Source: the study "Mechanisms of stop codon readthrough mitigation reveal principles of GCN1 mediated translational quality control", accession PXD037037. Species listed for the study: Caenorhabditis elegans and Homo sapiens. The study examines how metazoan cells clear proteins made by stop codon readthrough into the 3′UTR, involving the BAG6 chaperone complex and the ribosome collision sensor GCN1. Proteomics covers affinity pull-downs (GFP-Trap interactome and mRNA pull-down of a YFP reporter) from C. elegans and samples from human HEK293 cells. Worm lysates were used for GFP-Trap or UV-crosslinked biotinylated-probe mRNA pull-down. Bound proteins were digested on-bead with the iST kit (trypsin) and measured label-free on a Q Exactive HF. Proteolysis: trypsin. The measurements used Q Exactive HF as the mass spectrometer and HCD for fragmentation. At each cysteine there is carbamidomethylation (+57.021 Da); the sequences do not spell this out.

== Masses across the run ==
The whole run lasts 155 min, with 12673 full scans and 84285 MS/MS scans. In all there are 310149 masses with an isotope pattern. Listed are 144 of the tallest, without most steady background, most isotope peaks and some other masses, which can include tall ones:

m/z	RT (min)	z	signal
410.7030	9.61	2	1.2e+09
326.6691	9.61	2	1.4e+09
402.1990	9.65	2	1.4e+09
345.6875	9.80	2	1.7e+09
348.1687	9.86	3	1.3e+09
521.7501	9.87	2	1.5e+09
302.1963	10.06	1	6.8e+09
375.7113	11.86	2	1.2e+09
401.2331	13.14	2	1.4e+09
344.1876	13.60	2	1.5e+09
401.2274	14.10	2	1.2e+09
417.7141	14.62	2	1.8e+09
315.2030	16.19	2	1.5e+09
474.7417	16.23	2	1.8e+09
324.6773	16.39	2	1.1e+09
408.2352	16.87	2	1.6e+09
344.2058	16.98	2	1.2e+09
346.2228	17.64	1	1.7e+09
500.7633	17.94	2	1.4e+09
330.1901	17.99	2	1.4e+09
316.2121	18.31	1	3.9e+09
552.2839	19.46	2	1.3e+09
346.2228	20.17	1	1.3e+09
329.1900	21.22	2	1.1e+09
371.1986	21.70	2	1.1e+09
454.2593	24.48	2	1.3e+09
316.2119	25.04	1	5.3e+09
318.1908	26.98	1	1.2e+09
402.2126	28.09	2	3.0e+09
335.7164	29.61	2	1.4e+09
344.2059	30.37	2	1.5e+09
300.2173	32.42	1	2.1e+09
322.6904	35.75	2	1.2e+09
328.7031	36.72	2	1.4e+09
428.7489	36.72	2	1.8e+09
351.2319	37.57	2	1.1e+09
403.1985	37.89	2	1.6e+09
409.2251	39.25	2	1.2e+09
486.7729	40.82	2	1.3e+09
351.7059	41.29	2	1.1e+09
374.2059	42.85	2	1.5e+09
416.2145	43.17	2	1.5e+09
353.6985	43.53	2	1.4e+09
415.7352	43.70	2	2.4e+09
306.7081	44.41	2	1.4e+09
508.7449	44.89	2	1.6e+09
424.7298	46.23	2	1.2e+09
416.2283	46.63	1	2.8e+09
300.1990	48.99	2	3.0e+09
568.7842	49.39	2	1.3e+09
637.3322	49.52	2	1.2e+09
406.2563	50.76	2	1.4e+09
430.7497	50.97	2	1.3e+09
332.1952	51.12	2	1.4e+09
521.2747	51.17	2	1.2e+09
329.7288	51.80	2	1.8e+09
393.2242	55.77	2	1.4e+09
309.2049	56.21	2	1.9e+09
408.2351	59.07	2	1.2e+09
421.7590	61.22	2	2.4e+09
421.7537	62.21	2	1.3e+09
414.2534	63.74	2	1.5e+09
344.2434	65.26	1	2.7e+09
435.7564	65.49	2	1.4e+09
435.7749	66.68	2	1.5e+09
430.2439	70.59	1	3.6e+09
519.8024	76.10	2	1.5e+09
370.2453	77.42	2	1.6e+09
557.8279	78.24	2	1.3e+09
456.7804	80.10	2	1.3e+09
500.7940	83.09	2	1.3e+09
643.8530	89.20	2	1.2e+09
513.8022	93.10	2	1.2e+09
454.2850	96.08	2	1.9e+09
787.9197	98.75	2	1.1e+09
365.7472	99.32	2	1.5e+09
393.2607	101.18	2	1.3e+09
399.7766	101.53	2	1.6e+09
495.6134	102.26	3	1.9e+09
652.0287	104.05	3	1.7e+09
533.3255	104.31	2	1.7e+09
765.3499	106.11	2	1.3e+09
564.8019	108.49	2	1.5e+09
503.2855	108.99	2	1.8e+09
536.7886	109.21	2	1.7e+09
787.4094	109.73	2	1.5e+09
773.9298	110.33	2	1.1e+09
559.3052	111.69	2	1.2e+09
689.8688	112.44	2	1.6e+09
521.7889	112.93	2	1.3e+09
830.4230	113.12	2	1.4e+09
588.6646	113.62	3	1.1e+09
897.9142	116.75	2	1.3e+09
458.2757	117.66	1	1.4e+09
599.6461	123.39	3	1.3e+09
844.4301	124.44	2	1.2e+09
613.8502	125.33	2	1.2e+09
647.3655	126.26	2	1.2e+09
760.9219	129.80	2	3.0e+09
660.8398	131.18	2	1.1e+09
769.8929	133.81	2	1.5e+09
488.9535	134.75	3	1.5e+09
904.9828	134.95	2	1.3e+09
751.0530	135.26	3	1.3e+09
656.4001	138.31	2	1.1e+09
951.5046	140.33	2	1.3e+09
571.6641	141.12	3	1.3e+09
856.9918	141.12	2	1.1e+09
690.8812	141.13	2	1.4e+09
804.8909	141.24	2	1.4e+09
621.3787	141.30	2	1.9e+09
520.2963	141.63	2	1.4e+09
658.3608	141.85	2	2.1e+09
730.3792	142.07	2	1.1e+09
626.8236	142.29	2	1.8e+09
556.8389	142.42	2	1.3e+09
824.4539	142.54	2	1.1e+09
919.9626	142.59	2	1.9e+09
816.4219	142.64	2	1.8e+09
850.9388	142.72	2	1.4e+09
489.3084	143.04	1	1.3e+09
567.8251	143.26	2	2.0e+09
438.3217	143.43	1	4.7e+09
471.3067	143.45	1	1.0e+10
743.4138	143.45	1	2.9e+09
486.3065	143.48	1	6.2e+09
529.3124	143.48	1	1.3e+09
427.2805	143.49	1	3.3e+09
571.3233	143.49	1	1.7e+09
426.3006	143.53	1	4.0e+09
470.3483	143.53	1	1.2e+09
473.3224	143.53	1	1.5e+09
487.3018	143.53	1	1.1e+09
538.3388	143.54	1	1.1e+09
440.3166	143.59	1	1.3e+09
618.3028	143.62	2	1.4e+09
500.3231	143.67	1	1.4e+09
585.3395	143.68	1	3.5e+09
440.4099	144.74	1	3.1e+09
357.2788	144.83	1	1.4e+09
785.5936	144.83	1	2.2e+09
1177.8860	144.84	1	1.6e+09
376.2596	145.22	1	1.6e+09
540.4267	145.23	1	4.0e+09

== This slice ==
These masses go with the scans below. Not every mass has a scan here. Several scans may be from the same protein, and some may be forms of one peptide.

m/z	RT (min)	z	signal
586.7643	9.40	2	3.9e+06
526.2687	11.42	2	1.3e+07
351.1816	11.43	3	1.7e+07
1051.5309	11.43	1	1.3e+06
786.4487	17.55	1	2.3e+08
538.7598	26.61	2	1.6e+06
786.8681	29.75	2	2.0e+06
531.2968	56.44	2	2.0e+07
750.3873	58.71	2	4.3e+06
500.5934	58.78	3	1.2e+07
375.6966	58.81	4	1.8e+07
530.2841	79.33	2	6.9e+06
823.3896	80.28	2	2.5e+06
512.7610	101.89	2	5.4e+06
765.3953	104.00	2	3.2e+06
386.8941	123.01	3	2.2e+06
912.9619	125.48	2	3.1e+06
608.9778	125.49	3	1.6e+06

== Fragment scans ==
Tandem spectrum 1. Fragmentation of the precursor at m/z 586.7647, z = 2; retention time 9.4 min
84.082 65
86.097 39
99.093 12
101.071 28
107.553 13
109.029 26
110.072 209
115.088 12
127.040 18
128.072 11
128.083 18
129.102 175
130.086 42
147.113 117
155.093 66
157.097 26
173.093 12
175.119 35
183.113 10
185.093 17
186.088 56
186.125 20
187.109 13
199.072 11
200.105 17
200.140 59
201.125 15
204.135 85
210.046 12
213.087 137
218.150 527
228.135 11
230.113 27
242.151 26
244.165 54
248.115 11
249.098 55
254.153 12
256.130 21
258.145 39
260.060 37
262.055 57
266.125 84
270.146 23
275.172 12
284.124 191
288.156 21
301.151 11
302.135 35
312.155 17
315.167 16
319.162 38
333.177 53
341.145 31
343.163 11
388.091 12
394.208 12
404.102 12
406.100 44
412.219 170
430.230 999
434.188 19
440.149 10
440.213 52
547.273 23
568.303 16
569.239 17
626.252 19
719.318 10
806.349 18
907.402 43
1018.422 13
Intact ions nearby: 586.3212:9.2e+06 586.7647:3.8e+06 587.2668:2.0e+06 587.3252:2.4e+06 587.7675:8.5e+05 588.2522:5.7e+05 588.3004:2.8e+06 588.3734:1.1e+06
Rank 1: HQTSGDLDDGK
Chance of being right: 99%
Lower-ranked matches: none
Protein: VWFA domain-containing protein (vwa-8, Q19346)
Annotated peaks:
- 147.113: y1
- 204.135: y2
- 319.162: y3
- 434.188: y4
- 547.273: y5
- 719.318: y7
- 806.349: y8
- 907.402: y9
- 266.125: b2
- 626.252: b6
- 129.102: y1-H2O
- 130.086: y1-NH3
- 186.125: y2-H2O
- 187.109: y2-NH3
- 301.151: y3-H2O
- 302.135: y3-NH3
- 248.115: b2-H2O
- 249.098: b2-NH3
- 84.082: imm. K-NH3
- 86.097: imm. L/I
- 101.071: imm. Q
- 110.072: imm. H

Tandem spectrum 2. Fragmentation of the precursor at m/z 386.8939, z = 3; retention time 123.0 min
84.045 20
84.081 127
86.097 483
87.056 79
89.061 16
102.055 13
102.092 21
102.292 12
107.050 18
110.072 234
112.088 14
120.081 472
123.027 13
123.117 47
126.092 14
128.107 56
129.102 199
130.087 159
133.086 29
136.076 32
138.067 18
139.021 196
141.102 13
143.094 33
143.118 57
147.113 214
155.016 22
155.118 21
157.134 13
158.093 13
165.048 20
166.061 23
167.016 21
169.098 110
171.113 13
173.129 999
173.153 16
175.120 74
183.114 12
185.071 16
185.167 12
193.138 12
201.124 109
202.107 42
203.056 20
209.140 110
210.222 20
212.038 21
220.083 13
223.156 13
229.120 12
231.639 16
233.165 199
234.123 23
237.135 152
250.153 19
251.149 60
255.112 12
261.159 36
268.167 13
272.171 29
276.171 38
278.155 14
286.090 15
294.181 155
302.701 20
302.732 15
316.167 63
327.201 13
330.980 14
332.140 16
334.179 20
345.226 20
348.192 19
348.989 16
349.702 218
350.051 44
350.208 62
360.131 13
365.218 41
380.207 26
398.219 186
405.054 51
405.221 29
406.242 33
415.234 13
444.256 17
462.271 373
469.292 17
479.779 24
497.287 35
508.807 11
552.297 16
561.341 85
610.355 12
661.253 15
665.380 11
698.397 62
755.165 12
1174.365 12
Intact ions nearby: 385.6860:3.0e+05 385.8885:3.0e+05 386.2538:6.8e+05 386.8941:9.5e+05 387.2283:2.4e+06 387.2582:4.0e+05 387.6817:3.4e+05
Rank 1: SLFIHVPAFK
Chance of being right: 99%
Lower-ranked matches: none
Protein: Pyroglutamyl-peptidase 1 (CELE_M04C9.3, P90933)
Annotated peaks:
- 147.113: y1
- 294.181: y2
- 365.218: y3
- 183.114: y3++
- 462.271: y4
- 231.639: y4++
- 561.341: y5
- 698.397: y6
- 349.702: y6++
- 406.242: y7++
- 479.779: y8++
- 201.124: b2
- 348.192: b3
- 129.102: y1-H2O
- 130.087: y1-NH3
- 276.171: y2-H2O
- 173.129: a2
- 141.102: PA-CO internal
- 169.098: PA internal
- 209.140: HV-CO internal
- 223.156: IH-CO internal
- 233.165: LF-CO internal
- 237.135: HV internal
- 251.149: IH internal
- 261.159: LF internal
- 268.167: VPA internal
- 316.167: PAF internal
- 398.219: FIH internal
- 405.221: HVPA internal
- 415.234: VPAF internal
- 497.287: FIHV internal
- 84.081: imm. K-NH3
- 86.097: imm. L/I
- 110.072: imm. H
- 120.081: imm. F

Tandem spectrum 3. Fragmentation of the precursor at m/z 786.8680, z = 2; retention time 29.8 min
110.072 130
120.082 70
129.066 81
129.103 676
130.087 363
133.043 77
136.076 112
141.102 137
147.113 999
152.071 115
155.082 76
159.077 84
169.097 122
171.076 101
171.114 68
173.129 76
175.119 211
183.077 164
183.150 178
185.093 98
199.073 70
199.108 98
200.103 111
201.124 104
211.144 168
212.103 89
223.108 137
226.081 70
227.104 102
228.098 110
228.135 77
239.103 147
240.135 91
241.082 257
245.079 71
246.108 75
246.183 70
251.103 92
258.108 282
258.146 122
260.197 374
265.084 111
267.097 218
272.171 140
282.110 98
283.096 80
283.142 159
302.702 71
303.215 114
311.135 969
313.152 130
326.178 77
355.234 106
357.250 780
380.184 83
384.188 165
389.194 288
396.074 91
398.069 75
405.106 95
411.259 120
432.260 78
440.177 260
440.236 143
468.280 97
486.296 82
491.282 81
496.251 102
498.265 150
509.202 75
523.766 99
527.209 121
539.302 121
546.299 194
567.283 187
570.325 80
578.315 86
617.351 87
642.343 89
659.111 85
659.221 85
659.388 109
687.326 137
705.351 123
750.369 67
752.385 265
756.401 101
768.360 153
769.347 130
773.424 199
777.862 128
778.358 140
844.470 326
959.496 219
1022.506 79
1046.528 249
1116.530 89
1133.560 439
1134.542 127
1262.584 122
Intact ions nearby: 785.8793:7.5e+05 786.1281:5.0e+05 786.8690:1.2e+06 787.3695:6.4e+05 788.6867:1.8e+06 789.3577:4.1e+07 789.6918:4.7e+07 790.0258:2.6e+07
Rank 1: [Gln->pyro-Glu]-QAQESSDANLNERK
Chance of being right: 99%
Lower-ranked matches: none
Protein: Ras GTPase-activating protein-binding protein gtbp-1 (gtbp-1, Q21351)
Annotated peaks:
- 147.113: y1
- 303.215: y2
- 432.260: y3
- 546.299: y4
- 659.388: y5
- 773.424: y6
- 844.470: y7
- 959.496: y8
- 1046.528: y9
- 523.766: y9++
- 1133.560: y10
- 567.283: y10++
- 1262.584: y11
- 183.077: b2
- 311.135: b3
- 440.177: b4
- 527.209: b5
- 129.103: y1-H2O
- 130.087: y1-NH3
- 756.401: y6-NH3
- 1116.530: y10-NH3
- 687.326: y12-NH3++
- 509.202: b5-H2O
- 155.082: a2
- 283.142: a3
- 777.862: precursor-H2O++
- 778.358: precursor-NH3++

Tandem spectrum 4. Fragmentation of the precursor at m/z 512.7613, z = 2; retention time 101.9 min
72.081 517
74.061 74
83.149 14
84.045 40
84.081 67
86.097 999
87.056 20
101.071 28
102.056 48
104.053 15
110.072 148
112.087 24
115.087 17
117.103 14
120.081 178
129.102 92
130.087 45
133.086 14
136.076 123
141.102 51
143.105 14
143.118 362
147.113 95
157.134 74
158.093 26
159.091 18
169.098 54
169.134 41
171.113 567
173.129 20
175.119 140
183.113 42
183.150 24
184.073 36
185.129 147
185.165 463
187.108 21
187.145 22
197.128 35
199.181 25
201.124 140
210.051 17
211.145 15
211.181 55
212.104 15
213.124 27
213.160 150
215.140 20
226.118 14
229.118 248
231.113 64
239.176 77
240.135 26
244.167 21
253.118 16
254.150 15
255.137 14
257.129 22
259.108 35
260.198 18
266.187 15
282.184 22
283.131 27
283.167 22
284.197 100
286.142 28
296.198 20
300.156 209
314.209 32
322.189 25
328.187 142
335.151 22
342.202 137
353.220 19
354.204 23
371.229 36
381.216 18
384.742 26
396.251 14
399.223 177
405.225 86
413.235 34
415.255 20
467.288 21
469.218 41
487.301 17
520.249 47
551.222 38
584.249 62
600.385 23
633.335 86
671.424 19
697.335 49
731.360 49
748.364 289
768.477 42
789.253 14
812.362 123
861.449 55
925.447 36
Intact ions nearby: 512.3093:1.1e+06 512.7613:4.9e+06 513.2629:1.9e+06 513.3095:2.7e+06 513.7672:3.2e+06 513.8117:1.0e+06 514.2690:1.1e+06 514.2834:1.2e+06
Rank 1: VLDIDM[Oxidation]FR
Chance of being right: 99%
Lower-ranked matches: none
Protein: Probable serine--tRNA ligase, cytoplasmic (sars-1, Q18678)
Annotated peaks:
- 175.119: y1
- 322.189: y2
- 469.218: y3
- 584.249: y4
- 697.335: y5
- 812.362: y6
- 925.447: y7
- 213.160: b2
- 328.187: b3
- 158.093: y1-NH3
- 405.225: y3-CH4SO
- 520.249: y4-CH4SO
- 633.335: y5-CH4SO
- 748.364: y6-CH4SO
- 861.449: y7-CH4SO
- 185.165: a2
- 342.202: LDI internal
- 72.081: imm. V
- 86.097: imm. L/I
- 104.053: imm. M
- 112.087: imm. R-NH3
- 120.081: imm. F

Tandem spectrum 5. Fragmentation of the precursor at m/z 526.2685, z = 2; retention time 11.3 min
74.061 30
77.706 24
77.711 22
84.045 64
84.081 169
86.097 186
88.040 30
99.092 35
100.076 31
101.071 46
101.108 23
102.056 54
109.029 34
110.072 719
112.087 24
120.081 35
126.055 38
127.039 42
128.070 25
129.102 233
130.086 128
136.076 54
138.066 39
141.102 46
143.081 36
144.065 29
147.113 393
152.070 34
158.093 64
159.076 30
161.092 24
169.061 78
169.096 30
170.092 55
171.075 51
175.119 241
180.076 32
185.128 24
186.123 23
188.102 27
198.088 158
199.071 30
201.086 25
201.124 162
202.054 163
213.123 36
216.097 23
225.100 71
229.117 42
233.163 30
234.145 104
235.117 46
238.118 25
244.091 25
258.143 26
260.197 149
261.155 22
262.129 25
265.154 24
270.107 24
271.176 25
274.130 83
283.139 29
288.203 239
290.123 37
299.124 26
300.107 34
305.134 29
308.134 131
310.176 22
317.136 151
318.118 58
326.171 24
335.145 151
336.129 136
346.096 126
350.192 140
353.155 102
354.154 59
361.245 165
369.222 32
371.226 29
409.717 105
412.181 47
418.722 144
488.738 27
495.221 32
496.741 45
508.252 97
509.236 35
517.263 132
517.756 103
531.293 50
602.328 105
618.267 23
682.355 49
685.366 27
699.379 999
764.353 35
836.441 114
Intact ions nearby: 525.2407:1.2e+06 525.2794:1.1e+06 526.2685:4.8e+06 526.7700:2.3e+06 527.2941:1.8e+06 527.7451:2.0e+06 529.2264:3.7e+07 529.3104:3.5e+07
Rank 1: QSHPANELR
Chance of being right: 99%
Lower-ranked matches: none
Protein: Ras GTPase-activating protein-binding protein gtbp-1 (gtbp-1, Q21351)
Annotated peaks:
- 175.119: y1
- 288.203: y2
- 531.293: y4
- 602.328: y5
- 699.379: y6
- 350.192: y6++
- 836.441: y7
- 418.722: y7++
- 216.097: b2
- 353.155: b3
- 158.093: y1-NH3
- 271.176: y2-NH3
- 682.355: y6-NH3
- 409.717: y7-H2O++
- 198.088: b2-H2O
- 199.071: b2-NH3
- 335.145: b3-H2O
- 336.129: b3-NH3
- 618.267: b6-NH3
- 101.071: a1
- 188.102: a2
- 517.263: precursor-H2O++
- 517.756: precursor-NH3++
- 141.102: PA-CO internal
- 169.096: PA internal
- 225.100: SH internal
- 235.117: HP internal
- 244.091: NE internal
- 283.139: PAN internal
- 412.181: PANE internal
- 84.045: imm. E-H2O
- 86.097: imm. L/I
- 102.056: imm. E
- 110.072: imm. H
- 112.087: imm. R-NH3

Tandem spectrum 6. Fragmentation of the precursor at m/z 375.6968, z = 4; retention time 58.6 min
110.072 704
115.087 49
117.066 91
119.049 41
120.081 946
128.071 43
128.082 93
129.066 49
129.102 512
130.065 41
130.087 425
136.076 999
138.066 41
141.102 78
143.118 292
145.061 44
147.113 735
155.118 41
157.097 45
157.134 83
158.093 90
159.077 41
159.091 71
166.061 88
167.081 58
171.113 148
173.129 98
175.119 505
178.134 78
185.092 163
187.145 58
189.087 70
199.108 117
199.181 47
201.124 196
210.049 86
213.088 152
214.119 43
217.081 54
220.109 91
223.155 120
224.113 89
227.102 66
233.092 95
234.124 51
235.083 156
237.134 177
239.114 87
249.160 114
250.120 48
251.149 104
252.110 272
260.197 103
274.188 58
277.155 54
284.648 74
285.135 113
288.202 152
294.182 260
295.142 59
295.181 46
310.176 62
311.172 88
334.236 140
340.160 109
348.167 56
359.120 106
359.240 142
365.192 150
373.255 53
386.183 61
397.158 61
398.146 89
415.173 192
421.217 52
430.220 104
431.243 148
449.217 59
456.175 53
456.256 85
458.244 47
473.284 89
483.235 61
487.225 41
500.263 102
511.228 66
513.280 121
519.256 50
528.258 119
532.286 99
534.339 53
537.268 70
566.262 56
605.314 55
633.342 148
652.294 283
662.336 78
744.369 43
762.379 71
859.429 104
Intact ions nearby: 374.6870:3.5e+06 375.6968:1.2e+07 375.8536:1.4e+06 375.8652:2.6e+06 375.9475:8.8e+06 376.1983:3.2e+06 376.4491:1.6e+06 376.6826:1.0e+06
Rank 1: LYNHLPETTHFK
Chance of being right: 99%
Lower-ranked matches: none
Protein: Ras GTPase-activating protein-binding protein gtbp-1 (gtbp-1, Q21351)
Annotated peaks:
- 147.113: y1
- 294.182: y2
- 431.243: y3
- 532.286: y4
- 633.342: y5
- 762.379: y6
- 859.429: y7
- 430.220: y7++
- 277.155: b2
- 528.258: b4
- 129.102: y1-H2O
- 130.087: y1-NH3
- 744.369: y6-H2O
- 421.217: y7-H2O++
- 511.228: b4-NH3
- 249.160: a2
- 500.263: a4
- 340.160: TTH internal
- 365.192: NHL internal
- 386.183: THF internal
- 415.173: YNH internal
- 566.262: PETTH internal
- 110.072: imm. H
- 120.081: imm. F
- 136.076: imm. Y

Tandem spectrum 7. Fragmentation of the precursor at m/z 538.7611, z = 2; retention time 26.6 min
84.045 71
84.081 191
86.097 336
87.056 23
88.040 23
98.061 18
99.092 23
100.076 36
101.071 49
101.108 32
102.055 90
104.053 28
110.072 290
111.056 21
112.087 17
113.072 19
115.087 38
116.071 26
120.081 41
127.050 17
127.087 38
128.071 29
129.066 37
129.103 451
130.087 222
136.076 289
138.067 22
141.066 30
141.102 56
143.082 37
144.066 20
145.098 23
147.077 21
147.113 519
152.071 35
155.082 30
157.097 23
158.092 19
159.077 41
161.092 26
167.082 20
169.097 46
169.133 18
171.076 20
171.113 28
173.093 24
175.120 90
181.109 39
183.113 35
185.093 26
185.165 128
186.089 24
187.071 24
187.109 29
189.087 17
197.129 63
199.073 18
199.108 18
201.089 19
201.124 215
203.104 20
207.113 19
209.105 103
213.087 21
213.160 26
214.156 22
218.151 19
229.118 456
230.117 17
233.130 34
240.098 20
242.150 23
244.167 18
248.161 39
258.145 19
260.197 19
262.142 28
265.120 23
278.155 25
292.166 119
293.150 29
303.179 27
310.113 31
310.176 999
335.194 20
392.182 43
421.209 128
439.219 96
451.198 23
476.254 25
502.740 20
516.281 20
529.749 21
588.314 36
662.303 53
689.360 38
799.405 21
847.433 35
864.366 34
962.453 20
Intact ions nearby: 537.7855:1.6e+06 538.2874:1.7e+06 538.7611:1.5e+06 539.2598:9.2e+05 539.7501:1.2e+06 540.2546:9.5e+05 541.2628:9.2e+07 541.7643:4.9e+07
Rank 1: unidentified

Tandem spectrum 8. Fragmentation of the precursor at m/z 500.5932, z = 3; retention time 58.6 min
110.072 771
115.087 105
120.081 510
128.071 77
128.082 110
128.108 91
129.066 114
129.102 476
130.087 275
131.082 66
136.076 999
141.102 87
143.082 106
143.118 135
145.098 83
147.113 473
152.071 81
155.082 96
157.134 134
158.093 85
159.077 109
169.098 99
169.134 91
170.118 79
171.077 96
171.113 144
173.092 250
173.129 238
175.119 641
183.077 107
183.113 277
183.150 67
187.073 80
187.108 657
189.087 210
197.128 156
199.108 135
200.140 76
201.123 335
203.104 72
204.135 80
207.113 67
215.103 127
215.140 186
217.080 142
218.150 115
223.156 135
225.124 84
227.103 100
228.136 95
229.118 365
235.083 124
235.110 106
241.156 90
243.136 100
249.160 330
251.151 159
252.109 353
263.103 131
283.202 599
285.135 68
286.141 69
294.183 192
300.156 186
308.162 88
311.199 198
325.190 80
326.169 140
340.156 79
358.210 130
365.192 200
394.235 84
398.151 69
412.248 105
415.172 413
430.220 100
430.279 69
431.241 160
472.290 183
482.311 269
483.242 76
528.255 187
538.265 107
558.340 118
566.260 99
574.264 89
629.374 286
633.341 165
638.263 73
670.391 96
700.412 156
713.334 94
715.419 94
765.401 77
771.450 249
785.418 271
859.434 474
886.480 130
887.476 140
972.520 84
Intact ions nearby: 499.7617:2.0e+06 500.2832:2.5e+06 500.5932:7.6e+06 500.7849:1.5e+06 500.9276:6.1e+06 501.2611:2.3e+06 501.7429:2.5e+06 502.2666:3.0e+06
The same neutral mass as scan 6, in a different charge state and at about the same time. Shared peaks include that scan's b4, y1, y2, y3, y5, y7 and y7++.
Rank 1: LYNHLPETTHFK
Chance of being right: 99%
Lower-ranked matches: none
Protein: Ras GTPase-activating protein-binding protein gtbp-1 (gtbp-1, Q21351)
Annotated peaks:
- 147.113: y1
- 294.183: y2
- 431.241: y3
- 633.341: y5
- 859.434: y7
- 430.220: y7++
- 972.520: y8
- 528.255: b4
- 129.102: y1-H2O
- 130.087: y1-NH3
- 249.160: a2
- 365.192: NHL internal
- 415.172: YNH internal
- 566.260: PETTH internal
- 110.072: imm. H
- 120.081: imm. F
- 136.076: imm. Y

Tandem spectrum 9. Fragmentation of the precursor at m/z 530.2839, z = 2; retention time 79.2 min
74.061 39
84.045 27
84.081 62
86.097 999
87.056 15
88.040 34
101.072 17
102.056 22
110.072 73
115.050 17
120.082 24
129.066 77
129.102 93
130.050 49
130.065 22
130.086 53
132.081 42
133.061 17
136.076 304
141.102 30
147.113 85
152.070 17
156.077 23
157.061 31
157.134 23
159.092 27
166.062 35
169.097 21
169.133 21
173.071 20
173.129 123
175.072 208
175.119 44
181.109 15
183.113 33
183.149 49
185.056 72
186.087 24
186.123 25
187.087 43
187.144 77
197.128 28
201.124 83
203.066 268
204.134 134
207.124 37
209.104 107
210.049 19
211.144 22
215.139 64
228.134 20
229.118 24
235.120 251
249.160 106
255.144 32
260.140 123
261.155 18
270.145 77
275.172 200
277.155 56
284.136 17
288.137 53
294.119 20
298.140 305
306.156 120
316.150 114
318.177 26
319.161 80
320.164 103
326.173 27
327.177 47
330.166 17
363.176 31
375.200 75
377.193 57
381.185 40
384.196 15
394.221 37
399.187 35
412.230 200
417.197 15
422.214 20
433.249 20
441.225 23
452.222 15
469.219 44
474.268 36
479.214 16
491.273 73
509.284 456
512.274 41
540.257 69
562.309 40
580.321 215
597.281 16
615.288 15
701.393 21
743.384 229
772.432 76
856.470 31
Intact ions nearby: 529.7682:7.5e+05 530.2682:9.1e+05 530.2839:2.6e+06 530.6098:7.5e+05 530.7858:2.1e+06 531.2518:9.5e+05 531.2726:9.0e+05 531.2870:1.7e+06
Rank 1: TWANLVGGGGK
Chance of being right: 99%
Lower-ranked matches: none
Protein: Ras GTPase-activating protein-binding protein gtbp-1 (gtbp-1, Q21351)
Annotated peaks:
- 147.113: y1
- 204.134: y2
- 261.155: y3
- 318.177: y4
- 375.200: y5
- 474.268: y6
- 701.393: y8
- 772.432: y9
- 288.137: b2
- 129.102: y1-H2O
- 130.086: y1-NH3
- 186.123: y2-H2O
- 74.061: a1
- 260.140: a2
- 84.081: imm. K-NH3
- 86.097: imm. L/I
- 87.056: imm. N
- 159.092: imm. W

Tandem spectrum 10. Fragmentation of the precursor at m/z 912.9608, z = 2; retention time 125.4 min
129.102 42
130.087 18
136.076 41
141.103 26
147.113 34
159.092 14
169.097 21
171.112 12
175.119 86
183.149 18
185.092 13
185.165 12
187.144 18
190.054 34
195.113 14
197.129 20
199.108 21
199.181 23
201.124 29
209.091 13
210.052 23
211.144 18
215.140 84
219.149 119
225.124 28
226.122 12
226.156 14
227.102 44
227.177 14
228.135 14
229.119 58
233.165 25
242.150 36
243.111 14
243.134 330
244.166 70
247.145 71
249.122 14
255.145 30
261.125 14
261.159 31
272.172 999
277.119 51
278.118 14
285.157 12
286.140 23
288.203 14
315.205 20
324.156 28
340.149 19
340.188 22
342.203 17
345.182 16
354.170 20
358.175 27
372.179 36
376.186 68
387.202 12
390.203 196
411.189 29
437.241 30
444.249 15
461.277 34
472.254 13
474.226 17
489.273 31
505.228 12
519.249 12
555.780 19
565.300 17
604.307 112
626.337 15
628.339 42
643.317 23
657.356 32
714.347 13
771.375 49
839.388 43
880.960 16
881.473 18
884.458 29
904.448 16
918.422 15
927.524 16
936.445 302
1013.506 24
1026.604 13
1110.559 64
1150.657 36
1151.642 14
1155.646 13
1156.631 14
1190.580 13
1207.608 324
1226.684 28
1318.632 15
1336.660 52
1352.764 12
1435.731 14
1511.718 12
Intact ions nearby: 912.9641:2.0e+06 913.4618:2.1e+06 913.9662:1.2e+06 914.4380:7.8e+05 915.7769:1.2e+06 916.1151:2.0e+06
Rank 1: LEFVEPPELGAGAQDPR
Chance of being right: 99%
Lower-ranked matches: none
Protein: PKD_channel domain-containing protein (CELE_Y54G11A.1, Q9XVZ7)
Annotated peaks:
- 175.119: y1
- 272.172: y2
- 387.202: y3
- 643.317: y6
- 714.347: y7
- 771.375: y8
- 884.458: y9
- 1013.506: y10
- 1110.559: y11
- 555.780: y11++
- 1207.608: y12
- 604.307: y12++
- 1336.660: y13
- 1435.731: y14
- 243.134: b2
- 390.203: b3
- 489.273: b4
- 255.145: y2-NH3
- 1190.580: y12-NH3
- 1318.632: y13-H2O
- 225.124: b2-H2O
- 215.140: a2
- 461.277: a4
- 904.448: precursor-NH3++
- 171.112: LG internal
- 195.113: PP internal
- 199.108: EP-CO internal
- 201.124: VE-CO internal
- 209.091: EP-H2O internal
- 219.149: FV-CO internal
- 227.102: EP internal
- 229.119: VE internal
- 242.150: LGA internal
- 247.145: FV internal
- 249.122: EF-CO internal
- 277.119: EF internal
- 324.156: EPP internal
- 340.188: PEL internal
- 358.175: EFV-H2O internal
- 376.186: EFV internal
- 437.241: PPEL internal
- 505.228: EFVE internal
- 565.300: PPELGA internal

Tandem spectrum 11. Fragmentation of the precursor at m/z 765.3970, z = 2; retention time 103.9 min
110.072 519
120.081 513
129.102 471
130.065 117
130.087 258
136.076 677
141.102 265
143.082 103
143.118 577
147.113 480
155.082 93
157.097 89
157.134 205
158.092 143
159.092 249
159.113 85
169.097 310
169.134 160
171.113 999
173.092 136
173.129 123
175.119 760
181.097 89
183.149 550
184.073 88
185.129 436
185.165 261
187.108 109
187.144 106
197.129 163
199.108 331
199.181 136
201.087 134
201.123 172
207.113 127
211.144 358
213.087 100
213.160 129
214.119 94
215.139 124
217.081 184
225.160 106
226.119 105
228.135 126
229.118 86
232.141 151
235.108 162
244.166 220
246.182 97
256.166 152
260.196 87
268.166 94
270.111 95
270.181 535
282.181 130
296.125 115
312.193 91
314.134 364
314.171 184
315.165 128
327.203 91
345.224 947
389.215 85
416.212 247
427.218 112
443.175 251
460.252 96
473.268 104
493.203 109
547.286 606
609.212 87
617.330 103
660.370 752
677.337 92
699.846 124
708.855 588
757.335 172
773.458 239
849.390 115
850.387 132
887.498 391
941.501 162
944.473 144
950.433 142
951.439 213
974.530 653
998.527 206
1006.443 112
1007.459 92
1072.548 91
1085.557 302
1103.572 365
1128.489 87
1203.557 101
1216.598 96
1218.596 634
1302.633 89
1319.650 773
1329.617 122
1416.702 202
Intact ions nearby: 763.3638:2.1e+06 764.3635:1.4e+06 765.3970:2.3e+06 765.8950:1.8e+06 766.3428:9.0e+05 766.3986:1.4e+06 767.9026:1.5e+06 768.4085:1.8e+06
Rank 1: LPTDESNIISDGIR
Chance of being right: 99%
Lower-ranked matches: none
Protein: VWFA domain-containing protein (vwa-8, Q19346)
Annotated peaks:
- 175.119: y1
- 345.224: y3
- 460.252: y4
- 547.286: y5
- 660.370: y6
- 773.458: y7
- 887.498: y8
- 974.530: y9
- 1103.572: y10
- 1218.596: y11
- 1319.650: y12
- 1416.702: y13
- 708.855: y13++
- 211.144: b2
- 312.193: b3
- 427.218: b4
- 757.335: b7
- 158.092: y1-NH3
- 1085.557: y10-H2O
- 699.846: y13-H2O++
- 183.149: a2
- 296.125: PTD-H2O internal
- 314.134: PTD internal
- 315.165: SNI internal
- 443.175: PTDE internal

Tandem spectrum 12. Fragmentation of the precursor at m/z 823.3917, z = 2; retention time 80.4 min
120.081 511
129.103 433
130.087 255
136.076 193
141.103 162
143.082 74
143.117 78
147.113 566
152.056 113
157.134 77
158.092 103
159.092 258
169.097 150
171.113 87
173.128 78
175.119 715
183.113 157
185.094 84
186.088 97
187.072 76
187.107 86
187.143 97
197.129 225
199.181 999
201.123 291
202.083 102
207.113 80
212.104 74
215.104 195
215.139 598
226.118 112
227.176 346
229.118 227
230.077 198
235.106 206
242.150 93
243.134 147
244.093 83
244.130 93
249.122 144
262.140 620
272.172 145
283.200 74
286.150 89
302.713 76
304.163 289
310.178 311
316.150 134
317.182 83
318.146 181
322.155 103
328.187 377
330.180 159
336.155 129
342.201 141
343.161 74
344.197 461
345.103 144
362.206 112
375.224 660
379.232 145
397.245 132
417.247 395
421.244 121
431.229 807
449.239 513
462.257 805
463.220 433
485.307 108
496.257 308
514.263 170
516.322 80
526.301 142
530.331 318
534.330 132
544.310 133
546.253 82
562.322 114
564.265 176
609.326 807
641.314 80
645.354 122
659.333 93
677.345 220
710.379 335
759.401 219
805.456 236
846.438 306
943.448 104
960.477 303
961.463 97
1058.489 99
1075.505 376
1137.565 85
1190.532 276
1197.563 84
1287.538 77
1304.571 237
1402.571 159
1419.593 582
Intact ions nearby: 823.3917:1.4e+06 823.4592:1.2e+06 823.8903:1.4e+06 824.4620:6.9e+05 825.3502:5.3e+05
Rank 1: LLDNDDNSNDIIER
Chance of being right: 99%
Lower-ranked matches: none
Protein: Cation diffusion facilitator family protein 1 (cdf-1, Q95QW4)
Annotated peaks:
- 175.119: y1
- 304.163: y2
- 417.247: y3
- 530.331: y4
- 645.354: y5
- 759.401: y6
- 846.438: y7
- 960.477: y8
- 1075.505: y9
- 1190.532: y10
- 1304.571: y11
- 1419.593: y12
- 227.176: b2
- 342.201: b3
- 158.092: y1-NH3
- 286.150: y2-H2O
- 943.448: y8-NH3
- 1287.538: y11-NH3
- 1402.571: y12-NH3
- 199.181: a2
- 343.161: LDN internal
- 345.103: DND internal

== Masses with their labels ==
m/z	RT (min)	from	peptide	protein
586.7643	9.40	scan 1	HQTSGDLDDGK	vwa-8
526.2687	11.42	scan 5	QSHPANELR	gtbp-1
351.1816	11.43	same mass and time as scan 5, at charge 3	QSHPANELR	gtbp-1
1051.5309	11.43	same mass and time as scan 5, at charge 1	QSHPANELR	gtbp-1
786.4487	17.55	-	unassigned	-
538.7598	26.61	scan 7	unassigned	-
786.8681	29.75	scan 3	[Gln->pyro-Glu]-QAQESSDANLNERK	gtbp-1
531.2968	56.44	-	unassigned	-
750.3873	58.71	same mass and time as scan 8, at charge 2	LYNHLPETTHFK	gtbp-1
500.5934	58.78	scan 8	LYNHLPETTHFK	gtbp-1
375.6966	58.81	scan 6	LYNHLPETTHFK	gtbp-1
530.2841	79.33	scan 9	TWANLVGGGGK	gtbp-1
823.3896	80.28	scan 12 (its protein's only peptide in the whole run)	LLDNDDNSNDIIER	cdf-1 (rests on one peptide)
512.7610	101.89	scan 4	VLDIDM[Oxidation]FR	sars-1
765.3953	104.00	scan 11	LPTDESNIISDGIR	vwa-8
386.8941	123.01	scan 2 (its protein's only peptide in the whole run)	SLFIHVPAFK	Pyroglutamyl-peptidase 1 (P90933) (rests on one peptide)
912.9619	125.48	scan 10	LEFVEPPELGAGAQDPR	PKD_channel domain-containing protein (Q9XVZ7)
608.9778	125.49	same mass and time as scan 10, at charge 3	LEFVEPPELGAGAQDPR	PKD_channel domain-containing protein (Q9XVZ7)

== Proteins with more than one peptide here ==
- Scans 1 and 11: 2 peptides of VWFA domain-containing protein (vwa-8, Q19346). These scans cover residues 1052-1065 and 1572-1582 of its 1804 residues.
- Scans 3, 5, 6, 8 and 9: 4 peptides of Ras GTPase-activating protein-binding protein gtbp-1 (gtbp-1, Q21351). These scans cover residues 81-92, 250-260 and 305-327 of its 473 residues.